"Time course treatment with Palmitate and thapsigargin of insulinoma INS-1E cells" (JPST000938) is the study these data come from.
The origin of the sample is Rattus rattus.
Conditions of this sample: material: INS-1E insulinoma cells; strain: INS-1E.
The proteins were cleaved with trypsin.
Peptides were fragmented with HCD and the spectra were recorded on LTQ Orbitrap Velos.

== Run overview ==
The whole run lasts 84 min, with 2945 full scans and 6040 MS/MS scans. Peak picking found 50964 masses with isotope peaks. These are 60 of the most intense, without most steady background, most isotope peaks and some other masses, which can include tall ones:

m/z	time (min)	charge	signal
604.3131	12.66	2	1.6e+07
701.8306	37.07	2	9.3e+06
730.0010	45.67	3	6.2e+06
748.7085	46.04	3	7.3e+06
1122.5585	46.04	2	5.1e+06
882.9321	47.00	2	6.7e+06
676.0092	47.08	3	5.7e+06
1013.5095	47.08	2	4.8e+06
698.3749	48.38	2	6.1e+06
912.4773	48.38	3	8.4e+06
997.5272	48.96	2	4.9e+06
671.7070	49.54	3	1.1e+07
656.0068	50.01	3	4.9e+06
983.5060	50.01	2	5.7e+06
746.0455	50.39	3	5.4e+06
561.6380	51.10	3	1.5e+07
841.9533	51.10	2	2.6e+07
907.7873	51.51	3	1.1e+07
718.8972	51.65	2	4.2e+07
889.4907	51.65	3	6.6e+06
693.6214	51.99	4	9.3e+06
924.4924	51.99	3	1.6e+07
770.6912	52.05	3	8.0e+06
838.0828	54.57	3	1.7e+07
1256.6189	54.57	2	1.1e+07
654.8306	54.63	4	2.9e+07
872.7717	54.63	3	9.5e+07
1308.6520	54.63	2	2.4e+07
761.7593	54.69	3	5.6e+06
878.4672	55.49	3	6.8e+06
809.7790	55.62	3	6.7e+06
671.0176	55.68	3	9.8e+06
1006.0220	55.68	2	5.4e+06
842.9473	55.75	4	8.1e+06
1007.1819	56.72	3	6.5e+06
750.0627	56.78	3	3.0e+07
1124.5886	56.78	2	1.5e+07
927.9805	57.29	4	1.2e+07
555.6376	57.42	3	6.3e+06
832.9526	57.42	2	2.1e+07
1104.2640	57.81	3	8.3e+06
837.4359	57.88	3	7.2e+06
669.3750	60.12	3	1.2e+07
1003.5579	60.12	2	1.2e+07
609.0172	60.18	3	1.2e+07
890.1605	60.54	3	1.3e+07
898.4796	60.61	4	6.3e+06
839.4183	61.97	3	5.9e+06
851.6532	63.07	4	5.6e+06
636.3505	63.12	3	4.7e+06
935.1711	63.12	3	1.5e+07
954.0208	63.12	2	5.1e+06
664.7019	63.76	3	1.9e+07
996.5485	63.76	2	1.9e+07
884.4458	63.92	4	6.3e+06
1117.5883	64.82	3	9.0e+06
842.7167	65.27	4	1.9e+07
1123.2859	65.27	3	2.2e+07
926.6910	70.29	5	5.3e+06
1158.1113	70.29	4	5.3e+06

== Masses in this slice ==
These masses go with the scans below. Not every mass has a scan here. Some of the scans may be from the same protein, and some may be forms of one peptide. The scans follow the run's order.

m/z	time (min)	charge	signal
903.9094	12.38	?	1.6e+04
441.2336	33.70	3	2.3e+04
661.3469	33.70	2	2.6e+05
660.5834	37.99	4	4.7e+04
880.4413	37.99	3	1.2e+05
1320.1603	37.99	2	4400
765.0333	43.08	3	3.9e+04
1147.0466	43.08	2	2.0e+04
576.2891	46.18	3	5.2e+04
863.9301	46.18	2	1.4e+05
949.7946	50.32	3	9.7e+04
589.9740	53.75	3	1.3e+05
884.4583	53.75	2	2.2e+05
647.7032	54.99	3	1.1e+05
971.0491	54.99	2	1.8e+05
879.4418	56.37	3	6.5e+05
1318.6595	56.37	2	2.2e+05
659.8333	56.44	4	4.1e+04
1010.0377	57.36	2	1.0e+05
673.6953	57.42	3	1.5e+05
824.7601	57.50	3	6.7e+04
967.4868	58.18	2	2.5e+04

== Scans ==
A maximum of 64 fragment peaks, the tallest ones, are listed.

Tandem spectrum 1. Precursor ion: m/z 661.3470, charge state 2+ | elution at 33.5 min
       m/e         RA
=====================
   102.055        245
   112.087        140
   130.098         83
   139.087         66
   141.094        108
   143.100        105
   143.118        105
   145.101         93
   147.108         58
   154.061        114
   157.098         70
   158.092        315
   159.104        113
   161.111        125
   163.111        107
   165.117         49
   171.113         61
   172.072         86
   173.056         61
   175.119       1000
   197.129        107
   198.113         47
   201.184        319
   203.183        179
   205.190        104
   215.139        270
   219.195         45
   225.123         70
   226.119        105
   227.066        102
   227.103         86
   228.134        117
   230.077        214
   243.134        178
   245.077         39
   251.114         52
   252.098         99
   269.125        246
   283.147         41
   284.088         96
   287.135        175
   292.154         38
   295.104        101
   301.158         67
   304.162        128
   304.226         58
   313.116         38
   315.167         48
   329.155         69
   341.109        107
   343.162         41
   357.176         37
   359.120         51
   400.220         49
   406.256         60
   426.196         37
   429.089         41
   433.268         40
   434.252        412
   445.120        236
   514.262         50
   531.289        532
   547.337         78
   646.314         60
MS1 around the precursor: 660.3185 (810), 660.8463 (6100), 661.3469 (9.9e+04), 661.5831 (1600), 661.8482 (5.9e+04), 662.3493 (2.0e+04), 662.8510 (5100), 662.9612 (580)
Peaks accounted for:
175.119: y1
304.162: y2
531.289: y5
646.314: y6
434.252: b1
547.337: b2
158.092: y1-NH3
287.135: y2-NH3
400.220: y3-NH3
514.262: y5-NH3
406.256: a1
228.134: internal GGL
230.077: internal DGG
343.162: internal DGGL
357.176: internal GGLE
359.120: internal EDGG
102.055: E immonium
112.087: R-NH3 immonium
Shortlist:
1. [iTRAQ8plex]-ELEDGGLER	0.99
Protein: Epoxide hydrolase 1 (Ephx1, P07687, Rattus norvegicus)

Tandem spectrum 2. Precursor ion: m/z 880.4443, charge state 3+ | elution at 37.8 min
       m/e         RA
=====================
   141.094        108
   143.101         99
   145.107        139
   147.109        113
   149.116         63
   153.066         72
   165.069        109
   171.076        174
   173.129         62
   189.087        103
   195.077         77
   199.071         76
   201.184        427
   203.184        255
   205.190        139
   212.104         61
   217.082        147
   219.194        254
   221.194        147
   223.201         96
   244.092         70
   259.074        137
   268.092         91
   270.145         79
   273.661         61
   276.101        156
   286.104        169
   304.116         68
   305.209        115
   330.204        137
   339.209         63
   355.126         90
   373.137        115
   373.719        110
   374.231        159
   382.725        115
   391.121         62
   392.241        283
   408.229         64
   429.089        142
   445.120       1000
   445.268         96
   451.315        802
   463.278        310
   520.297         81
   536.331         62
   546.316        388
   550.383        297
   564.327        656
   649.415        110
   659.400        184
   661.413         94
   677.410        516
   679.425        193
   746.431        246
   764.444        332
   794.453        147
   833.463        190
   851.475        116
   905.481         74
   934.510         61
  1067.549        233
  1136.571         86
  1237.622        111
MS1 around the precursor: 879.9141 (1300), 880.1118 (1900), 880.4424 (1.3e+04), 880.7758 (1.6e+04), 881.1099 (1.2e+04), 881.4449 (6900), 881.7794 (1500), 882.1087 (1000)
Peaks accounted for:
451.315: y1
550.383: y2
679.425: y3
794.453: y4
392.241: b1
463.278: b2
564.327: b3
677.410: b4
764.444: b5
851.475: b6
1067.549: b8
661.413: y3-H2O
905.481: y5-NH3
445.268: b2-H2O
546.316: b3-H2O
659.400: b4-H2O
746.431: b5-H2O
833.463: b6-H2O
934.510: b7-H2O
1136.571: b9-H2O
1237.622: b10-H2O
536.331: a3
649.415: a4
171.076: internal ST-H2O
189.087: internal ST
199.071: internal TD-H2O
217.082: internal TD
244.092: internal QD
276.101: internal M[Oxidation]Q
286.104: internal STD-H2O
304.116: internal STD
355.126: internal QDE-H2O
373.137: internal QDE
391.121: internal M[Oxidation]QD
305.209: intact tag
Shortlist:
1. [iTRAQ8plex]-SATLSSTDSTVSEM[Oxidation]QDEVK[iTRAQ8plex]	0.99
Protein: A-kinase anchor protein 12 (Akap12, Q5QD51, Rattus norvegicus)

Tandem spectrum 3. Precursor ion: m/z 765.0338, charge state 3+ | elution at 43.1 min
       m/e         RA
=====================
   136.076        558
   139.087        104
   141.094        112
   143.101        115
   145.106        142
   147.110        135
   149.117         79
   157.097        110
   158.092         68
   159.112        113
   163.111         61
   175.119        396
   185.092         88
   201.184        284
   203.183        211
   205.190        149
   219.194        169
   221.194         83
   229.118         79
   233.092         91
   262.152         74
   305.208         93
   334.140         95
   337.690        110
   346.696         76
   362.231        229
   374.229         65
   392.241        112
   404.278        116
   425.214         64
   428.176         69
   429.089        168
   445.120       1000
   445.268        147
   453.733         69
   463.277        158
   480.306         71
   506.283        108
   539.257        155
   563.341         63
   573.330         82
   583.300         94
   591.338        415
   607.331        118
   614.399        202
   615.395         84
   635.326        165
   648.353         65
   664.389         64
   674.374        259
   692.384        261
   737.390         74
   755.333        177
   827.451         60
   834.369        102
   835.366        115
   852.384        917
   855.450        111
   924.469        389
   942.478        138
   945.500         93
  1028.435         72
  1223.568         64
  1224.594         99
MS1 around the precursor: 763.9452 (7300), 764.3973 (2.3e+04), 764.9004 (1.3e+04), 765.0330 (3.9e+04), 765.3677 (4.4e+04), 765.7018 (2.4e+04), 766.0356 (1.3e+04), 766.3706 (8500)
Peaks accounted for:
175.119: y1
262.152: y2
425.214: y3
539.257: y4
755.333: y6
852.384: y7
362.231: b1
463.277: b2
591.338: b3
692.384: b4
855.450: b5
942.478: b6
158.092: y1-NH3
834.369: y7-H2O
835.366: y7-NH3
445.268: b2-H2O
573.330: b3-H2O
674.374: b4-H2O
924.469: b6-H2O
563.341: a3
664.389: a4
827.451: a5
157.097: internal PS-CO
185.092: internal PS
229.118: internal LD
428.176: internal PSEN
136.076: Y immonium
305.208: intact tag
Shortlist:
1. [iTRAQ8plex]-GTQTYSVLDGDPSENYSR	0.99
Protein: DNA mismatch repair protein (Msh6, D4A0U9, Rattus norvegicus)

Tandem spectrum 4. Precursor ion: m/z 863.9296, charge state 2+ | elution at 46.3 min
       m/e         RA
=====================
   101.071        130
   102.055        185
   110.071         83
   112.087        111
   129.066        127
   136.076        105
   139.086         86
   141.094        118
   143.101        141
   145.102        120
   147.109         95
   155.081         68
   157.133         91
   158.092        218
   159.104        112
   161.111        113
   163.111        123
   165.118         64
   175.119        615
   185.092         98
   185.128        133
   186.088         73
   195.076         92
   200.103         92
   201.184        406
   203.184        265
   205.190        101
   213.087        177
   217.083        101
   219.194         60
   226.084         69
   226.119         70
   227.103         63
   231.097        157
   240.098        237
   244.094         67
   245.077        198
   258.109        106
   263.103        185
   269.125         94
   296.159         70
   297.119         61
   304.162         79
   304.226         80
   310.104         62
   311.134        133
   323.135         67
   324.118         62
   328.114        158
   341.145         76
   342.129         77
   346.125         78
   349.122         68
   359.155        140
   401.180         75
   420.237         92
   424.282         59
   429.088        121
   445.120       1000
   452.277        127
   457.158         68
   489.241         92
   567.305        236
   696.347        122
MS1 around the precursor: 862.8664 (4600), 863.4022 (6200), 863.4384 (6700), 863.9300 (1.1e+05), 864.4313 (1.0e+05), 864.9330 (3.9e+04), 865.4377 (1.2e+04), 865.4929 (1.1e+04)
Peaks accounted for:
175.119: y1
304.162: y2
489.241: y4
452.277: b1
567.305: b2
696.347: b3
158.092: y1-NH3
401.180: y3-NH3
424.282: a1
101.071: Q immonium
102.055: E immonium
112.087: R-NH3 immonium
Shortlist:
1. [iTRAQ8plex]-FDETEQALANER	0.99
Protein: Probable ATP-dependent RNA helicase DDX46 (Ddx46, Q62780, Rattus norvegicus)

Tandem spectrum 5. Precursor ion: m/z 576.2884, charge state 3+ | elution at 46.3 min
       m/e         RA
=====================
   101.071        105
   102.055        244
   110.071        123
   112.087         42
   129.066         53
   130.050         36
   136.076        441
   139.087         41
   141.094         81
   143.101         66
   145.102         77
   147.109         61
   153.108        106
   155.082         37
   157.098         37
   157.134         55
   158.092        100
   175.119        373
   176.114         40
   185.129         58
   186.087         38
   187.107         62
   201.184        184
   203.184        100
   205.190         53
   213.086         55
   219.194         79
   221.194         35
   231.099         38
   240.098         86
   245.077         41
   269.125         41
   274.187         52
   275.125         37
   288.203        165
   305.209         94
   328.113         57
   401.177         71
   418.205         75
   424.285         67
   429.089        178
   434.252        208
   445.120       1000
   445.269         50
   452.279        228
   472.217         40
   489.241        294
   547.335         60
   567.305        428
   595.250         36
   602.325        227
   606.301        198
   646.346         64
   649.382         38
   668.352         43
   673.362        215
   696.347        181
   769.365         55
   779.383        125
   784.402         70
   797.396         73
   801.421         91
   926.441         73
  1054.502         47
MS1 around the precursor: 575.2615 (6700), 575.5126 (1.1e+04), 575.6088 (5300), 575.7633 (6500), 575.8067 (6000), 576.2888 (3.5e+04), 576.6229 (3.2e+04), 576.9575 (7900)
Same neutral mass as scan 4, at another charge and at about the same time. The peaks in common include scan 4's b1, b2, b3, y1 and y4.
Peaks accounted for:
175.119: y1
418.205: y3
489.241: y4
602.325: y5
673.362: y6
801.421: y7
452.279: b1
567.305: b2
696.347: b3
797.396: b4
926.441: b5
1054.502: b6
158.092: y1-NH3
401.177: y3-NH3
472.217: y4-NH3
784.402: y7-NH3
779.383: b4-H2O
424.285: a1
668.352: a3
101.071: Q immonium
102.055: E immonium
112.087: R-NH3 immonium
305.209: intact tag
Shortlist:
1. [iTRAQ8plex]-FDETEQALANER	0.99
Protein: Probable ATP-dependent RNA helicase DDX46 (Ddx46, Q62780, Rattus norvegicus)

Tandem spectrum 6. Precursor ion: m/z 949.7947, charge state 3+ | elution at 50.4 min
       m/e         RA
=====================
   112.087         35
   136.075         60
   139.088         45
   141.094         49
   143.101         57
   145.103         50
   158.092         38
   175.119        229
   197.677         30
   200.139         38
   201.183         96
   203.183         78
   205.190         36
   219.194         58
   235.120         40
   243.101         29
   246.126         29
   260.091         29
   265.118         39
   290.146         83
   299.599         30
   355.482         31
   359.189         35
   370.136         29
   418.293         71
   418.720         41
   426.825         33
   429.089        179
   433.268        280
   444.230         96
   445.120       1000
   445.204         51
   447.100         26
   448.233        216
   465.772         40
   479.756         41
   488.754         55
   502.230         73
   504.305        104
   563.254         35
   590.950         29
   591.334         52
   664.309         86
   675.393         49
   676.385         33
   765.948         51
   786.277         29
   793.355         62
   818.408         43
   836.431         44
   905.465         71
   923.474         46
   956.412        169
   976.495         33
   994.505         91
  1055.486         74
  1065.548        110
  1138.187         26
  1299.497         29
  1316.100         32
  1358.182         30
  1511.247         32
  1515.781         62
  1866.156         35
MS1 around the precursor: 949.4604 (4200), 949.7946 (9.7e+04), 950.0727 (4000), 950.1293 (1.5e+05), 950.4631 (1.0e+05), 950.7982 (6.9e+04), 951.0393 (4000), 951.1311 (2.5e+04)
Peaks accounted for:
175.119: y1
448.233: y3
563.254: y4
664.309: y5
793.355: y6
956.412: y7
1055.486: y8
433.268: b1
504.305: b2
591.334: b3
836.431: b6
923.474: b7
994.505: b8
1065.548: b9
158.092: y1-NH3
818.408: b6-H2O
905.465: b7-H2O
976.495: b8-H2O
260.091: internal DGS
112.087: R-NH3 immonium
136.075: Y immonium
Shortlist:
1. [iTRAQ8plex]-QASSGTSAALDGSQNLVYETDC[Carbamidomethyl]LR	0.99
Protein: Golgin B1 (Golgb1, G3V6A8, Rattus norvegicus)

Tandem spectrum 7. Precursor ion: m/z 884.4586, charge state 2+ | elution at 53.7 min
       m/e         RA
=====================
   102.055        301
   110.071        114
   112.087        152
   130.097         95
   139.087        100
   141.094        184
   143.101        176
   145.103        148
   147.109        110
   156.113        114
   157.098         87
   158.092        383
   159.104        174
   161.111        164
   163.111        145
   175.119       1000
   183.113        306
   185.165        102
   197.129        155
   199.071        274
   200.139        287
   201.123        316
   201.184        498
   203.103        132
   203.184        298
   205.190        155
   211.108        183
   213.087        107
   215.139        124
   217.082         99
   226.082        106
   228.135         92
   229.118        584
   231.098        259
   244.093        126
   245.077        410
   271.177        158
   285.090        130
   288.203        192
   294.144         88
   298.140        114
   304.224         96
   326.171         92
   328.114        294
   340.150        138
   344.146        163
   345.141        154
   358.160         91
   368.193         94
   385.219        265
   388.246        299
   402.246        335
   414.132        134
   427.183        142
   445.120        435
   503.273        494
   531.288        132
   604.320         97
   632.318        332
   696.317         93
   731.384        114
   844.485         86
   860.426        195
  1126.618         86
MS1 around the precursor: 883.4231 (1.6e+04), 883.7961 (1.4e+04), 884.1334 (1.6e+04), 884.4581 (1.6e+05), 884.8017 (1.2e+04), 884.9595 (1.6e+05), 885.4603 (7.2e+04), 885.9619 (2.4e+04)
Peaks accounted for:
175.119: y1
288.203: y2
402.246: y3
531.288: y4
844.485: y7
696.317: b3
158.092: y1-NH3
271.177: y2-NH3
385.219: y3-NH3
503.273: b2-CH4SO
632.318: b3-CH4SO
731.384: b4-CH4SO
860.426: b5-CH4SO
340.150: internal EVE-H2O
344.146: internal DEV
345.141: internal TEN
358.160: internal EVE
102.055: E immonium
112.087: R-NH3 immonium
Shortlist:
1. [iTRAQ8plex]-M[Oxidation]DEVEVLTENLR	0.99
Protein: Rabenosyn, RAB effector (Rbsn, D3ZL11, Rattus norvegicus)

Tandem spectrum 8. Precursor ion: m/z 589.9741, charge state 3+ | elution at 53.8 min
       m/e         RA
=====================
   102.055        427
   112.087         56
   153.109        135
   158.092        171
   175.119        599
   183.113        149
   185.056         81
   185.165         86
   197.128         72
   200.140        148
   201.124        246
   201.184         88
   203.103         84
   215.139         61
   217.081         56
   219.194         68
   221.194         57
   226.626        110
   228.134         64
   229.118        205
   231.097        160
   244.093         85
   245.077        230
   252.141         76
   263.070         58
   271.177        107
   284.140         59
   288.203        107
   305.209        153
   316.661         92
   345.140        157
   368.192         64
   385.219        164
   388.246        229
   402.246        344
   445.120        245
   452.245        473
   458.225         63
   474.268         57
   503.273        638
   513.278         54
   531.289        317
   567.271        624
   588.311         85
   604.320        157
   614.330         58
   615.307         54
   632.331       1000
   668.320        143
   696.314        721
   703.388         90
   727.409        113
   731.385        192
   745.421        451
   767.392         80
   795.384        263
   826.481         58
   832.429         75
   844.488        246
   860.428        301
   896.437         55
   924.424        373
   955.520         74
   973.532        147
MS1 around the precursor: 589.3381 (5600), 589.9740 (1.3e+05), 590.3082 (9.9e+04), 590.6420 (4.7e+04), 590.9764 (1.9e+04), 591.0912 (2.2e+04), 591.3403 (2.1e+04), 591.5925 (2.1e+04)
Same neutral mass as scan 7, at another charge and at about the same time. The peaks in common include scan 7's b3, y1, y2, y3, y4 and y7.
Peaks accounted for:
175.119: y1
288.203: y2
402.246: y3
531.289: y4
632.331: y5
745.421: y6
844.488: y7
973.532: y8
452.245: b1
567.271: b2
696.314: b3
795.384: b4
924.424: b5
158.092: y1-NH3
271.177: y2-NH3
385.219: y3-NH3
513.278: y4-H2O
614.330: y5-H2O
615.307: y5-NH3
727.409: y6-H2O
826.481: y7-H2O
955.520: y8-H2O
503.273: b2-CH4SO
731.385: b4-CH4SO
860.428: b5-CH4SO
668.320: a3
767.392: a4
896.437: a5
197.128: internal LT-H2O
200.140: internal NL-CO
201.124: internal EV-CO
203.103: internal TE-CO
215.139: internal LT
217.081: internal DE-CO
228.134: internal NL
229.118: internal EV
231.097: internal TE
244.093: internal EN
245.077: internal DE
345.140: internal TEN
458.225: internal LTEN
102.055: E immonium
112.087: R-NH3 immonium
305.209: intact tag
Shortlist:
1. [iTRAQ8plex]-M[Oxidation]DEVEVLTENLR	0.99
Protein: Rabenosyn, RAB effector (Rbsn, D3ZL11, Rattus norvegicus)

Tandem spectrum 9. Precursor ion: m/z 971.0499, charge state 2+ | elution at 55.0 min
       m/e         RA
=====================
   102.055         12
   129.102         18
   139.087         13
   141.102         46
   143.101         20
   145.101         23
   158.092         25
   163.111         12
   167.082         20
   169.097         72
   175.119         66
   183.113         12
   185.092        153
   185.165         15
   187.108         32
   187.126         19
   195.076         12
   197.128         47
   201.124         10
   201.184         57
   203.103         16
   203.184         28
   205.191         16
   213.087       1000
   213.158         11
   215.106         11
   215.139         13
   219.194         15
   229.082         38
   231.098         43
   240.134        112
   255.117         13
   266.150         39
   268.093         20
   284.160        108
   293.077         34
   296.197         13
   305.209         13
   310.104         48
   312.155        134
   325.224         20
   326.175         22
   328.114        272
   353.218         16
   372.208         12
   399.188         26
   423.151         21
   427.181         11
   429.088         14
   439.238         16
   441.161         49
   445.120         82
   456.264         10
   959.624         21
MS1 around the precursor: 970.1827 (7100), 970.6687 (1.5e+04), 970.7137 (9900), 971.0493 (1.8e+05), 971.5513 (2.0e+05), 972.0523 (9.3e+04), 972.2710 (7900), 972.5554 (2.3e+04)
Peaks accounted for:
175.119: y1
959.624: y6
229.082: b2
441.161: b4
158.092: y1-NH3
423.151: b4-H2O
102.055: E immonium
305.209: intact tag
Shortlist:
1. [Acetyl]-ADPDVLTEVPAALK[iTRAQ8plex]R	0.90
Protein: General transcription factor IIE subunit 1 (Gtf2e1, A6IR94, Rattus norvegicus)

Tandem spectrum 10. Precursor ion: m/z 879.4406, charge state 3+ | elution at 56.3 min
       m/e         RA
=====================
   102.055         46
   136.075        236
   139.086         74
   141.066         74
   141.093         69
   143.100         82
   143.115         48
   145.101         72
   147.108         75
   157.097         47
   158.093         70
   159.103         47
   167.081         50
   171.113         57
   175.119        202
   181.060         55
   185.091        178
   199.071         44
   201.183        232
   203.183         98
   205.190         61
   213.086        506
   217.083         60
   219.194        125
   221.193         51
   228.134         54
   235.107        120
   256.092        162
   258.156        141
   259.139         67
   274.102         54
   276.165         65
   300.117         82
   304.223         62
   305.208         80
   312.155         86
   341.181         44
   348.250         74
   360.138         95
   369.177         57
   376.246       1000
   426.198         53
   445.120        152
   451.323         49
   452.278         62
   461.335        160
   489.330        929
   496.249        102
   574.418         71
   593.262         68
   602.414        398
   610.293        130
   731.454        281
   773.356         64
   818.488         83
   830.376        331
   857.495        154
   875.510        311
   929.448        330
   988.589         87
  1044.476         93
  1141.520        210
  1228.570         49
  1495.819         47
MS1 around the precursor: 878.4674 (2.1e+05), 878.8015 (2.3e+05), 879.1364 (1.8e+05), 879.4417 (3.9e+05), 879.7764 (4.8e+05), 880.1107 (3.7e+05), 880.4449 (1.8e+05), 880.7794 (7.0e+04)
Peaks accounted for:
175.119: y1
276.165: y2
496.249: y4
610.293: y5
773.356: y6
830.376: y7
929.448: y8
1044.476: y9
1141.520: y10
1228.570: y11
376.246: b1
489.330: b2
602.414: b3
731.454: b4
818.488: b5
875.510: b6
988.589: b7
158.093: y1-NH3
258.156: y2-H2O
259.139: y2-NH3
593.262: y5-NH3
857.495: b6-H2O
348.250: a1
461.335: a2
574.418: a3
143.115: internal GL-CO
157.097: internal VG
167.081: internal SP-H2O
171.113: internal GL
185.091: internal SP
199.071: internal ES-H2O
213.086: internal PD
217.083: internal ES
228.134: internal GLG
235.107: internal FS
256.092: internal ESG-H2O
274.102: internal ESG
300.117: internal SPD
312.155: internal PDV
369.177: internal PDVG
102.055: E immonium
136.075: Y immonium
305.208: intact tag
Shortlist:
1. [iTRAQ8plex]-ALIESGLGTDFSPDVGYNGYTR	0.99
Protein: Presequence protease, mitochondrial (Pitrm1, A0A0G2K6D5, Rattus norvegicus)

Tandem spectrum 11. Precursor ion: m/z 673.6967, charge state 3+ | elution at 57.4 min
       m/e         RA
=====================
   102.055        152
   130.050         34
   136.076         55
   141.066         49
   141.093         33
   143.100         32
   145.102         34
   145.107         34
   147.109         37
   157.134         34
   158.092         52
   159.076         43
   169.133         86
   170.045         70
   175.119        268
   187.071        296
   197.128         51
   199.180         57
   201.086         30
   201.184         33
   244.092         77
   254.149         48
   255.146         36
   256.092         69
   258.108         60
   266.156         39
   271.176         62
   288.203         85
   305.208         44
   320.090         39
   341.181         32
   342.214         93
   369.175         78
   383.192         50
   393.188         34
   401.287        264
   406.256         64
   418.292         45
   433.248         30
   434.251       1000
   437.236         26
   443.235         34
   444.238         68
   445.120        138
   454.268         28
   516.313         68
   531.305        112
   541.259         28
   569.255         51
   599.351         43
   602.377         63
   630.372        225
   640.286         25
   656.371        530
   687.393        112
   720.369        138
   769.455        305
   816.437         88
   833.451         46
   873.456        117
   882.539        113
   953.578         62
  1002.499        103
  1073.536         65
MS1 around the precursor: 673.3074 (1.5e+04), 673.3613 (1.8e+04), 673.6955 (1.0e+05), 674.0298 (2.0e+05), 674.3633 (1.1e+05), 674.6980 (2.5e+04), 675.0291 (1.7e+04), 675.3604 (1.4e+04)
Peaks accounted for:
175.119: y1
288.203: y2
401.287: y3
516.313: y4
720.369: y6
833.451: y7
434.251: b1
531.305: b2
630.372: b3
687.393: b4
816.437: b5
873.456: b6
1002.499: b7
1073.536: b8
158.092: y1-NH3
271.176: y2-NH3
599.351: y5-CH4SO
656.371: y6-CH4SO
769.455: y7-CH4SO
882.539: y8-CH4SO
953.578: y9-CH4SO
406.256: a1
602.377: a3
159.076: internal GE-CO
169.133: internal PV-CO
187.071: internal GE
197.128: internal PV
201.086: internal EA
244.092: internal GEG
254.149: internal PVG
258.108: internal GEA
320.090: internal GM[Oxidation]D
383.192: internal PVGE
569.255: internal PVGEGE
102.055: E immonium
305.208: intact tag
Shortlist:
1. [iTRAQ8plex]-EPVGEGEALLGM[Oxidation]DLLR	0.99
Protein: Secernin-2 (Scrn2, Q6AYR8, Rattus norvegicus)

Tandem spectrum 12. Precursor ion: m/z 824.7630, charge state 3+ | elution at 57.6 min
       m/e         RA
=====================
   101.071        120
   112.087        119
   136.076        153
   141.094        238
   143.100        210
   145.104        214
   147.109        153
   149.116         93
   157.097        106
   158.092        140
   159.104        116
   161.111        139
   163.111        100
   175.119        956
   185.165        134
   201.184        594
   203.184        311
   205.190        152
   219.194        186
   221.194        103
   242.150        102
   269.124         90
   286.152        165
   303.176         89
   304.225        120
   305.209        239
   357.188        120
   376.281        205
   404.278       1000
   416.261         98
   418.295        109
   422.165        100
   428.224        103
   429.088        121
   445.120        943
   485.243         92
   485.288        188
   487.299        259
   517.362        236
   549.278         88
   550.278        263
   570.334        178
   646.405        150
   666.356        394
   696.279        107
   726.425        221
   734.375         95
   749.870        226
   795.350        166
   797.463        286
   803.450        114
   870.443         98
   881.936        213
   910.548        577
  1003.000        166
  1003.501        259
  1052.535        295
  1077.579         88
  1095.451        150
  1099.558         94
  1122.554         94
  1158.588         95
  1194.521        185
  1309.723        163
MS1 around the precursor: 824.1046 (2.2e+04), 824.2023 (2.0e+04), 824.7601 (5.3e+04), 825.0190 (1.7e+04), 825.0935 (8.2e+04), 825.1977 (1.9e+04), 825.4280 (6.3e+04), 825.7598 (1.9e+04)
Peaks accounted for: no assignments
Shortlist: unidentified

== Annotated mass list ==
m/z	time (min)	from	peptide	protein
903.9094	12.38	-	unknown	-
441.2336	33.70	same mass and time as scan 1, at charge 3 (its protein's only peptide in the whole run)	[iTRAQ8plex]-ELEDGGLER	Ephx1 (rests on one peptide)
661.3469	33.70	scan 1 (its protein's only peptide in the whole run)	[iTRAQ8plex]-ELEDGGLER	Ephx1 (rests on one peptide)
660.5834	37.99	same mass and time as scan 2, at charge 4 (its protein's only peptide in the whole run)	[iTRAQ8plex]-SATLSSTDSTVSEM[Oxidation]QDEVK[iTRAQ8plex]	Akap12 (rests on one peptide)
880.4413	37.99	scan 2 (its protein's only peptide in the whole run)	[iTRAQ8plex]-SATLSSTDSTVSEM[Oxidation]QDEVK[iTRAQ8plex]	Akap12 (rests on one peptide)
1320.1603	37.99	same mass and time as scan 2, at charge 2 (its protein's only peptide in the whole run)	[iTRAQ8plex]-SATLSSTDSTVSEM[Oxidation]QDEVK[iTRAQ8plex]	Akap12 (rests on one peptide)
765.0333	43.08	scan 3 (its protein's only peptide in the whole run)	[iTRAQ8plex]-GTQTYSVLDGDPSENYSR	Msh6 (rests on one peptide)
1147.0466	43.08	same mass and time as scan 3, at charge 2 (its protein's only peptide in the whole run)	[iTRAQ8plex]-GTQTYSVLDGDPSENYSR	Msh6 (rests on one peptide)
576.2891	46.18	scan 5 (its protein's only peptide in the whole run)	[iTRAQ8plex]-FDETEQALANER	Ddx46 (rests on one peptide)
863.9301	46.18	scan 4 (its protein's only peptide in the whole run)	[iTRAQ8plex]-FDETEQALANER	Ddx46 (rests on one peptide)
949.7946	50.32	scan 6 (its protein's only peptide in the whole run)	[iTRAQ8plex]-QASSGTSAALDGSQNLVYETDC[Carbamidomethyl]LR	Golgb1 (rests on one peptide)
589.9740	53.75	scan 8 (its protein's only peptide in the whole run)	[iTRAQ8plex]-M[Oxidation]DEVEVLTENLR	Rbsn (rests on one peptide)
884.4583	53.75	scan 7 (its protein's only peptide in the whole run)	[iTRAQ8plex]-M[Oxidation]DEVEVLTENLR	Rbsn (rests on one peptide)
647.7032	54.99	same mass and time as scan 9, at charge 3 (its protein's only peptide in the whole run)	[Acetyl]-ADPDVLTEVPAALK[iTRAQ8plex]R	Gtf2e1 (rests on one peptide)
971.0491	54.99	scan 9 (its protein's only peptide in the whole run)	[Acetyl]-ADPDVLTEVPAALK[iTRAQ8plex]R	Gtf2e1 (rests on one peptide)
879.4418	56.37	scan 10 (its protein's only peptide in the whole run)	[iTRAQ8plex]-ALIESGLGTDFSPDVGYNGYTR	Pitrm1 (rests on one peptide)
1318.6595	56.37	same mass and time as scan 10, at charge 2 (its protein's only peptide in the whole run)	[iTRAQ8plex]-ALIESGLGTDFSPDVGYNGYTR	Pitrm1 (rests on one peptide)
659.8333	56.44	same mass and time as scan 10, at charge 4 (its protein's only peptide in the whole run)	[iTRAQ8plex]-ALIESGLGTDFSPDVGYNGYTR	Pitrm1 (rests on one peptide)
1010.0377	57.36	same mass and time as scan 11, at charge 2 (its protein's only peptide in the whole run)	[iTRAQ8plex]-EPVGEGEALLGM[Oxidation]DLLR	Scrn2 (rests on one peptide)
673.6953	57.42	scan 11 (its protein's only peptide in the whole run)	[iTRAQ8plex]-EPVGEGEALLGM[Oxidation]DLLR	Scrn2 (rests on one peptide)
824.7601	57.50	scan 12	unknown	-
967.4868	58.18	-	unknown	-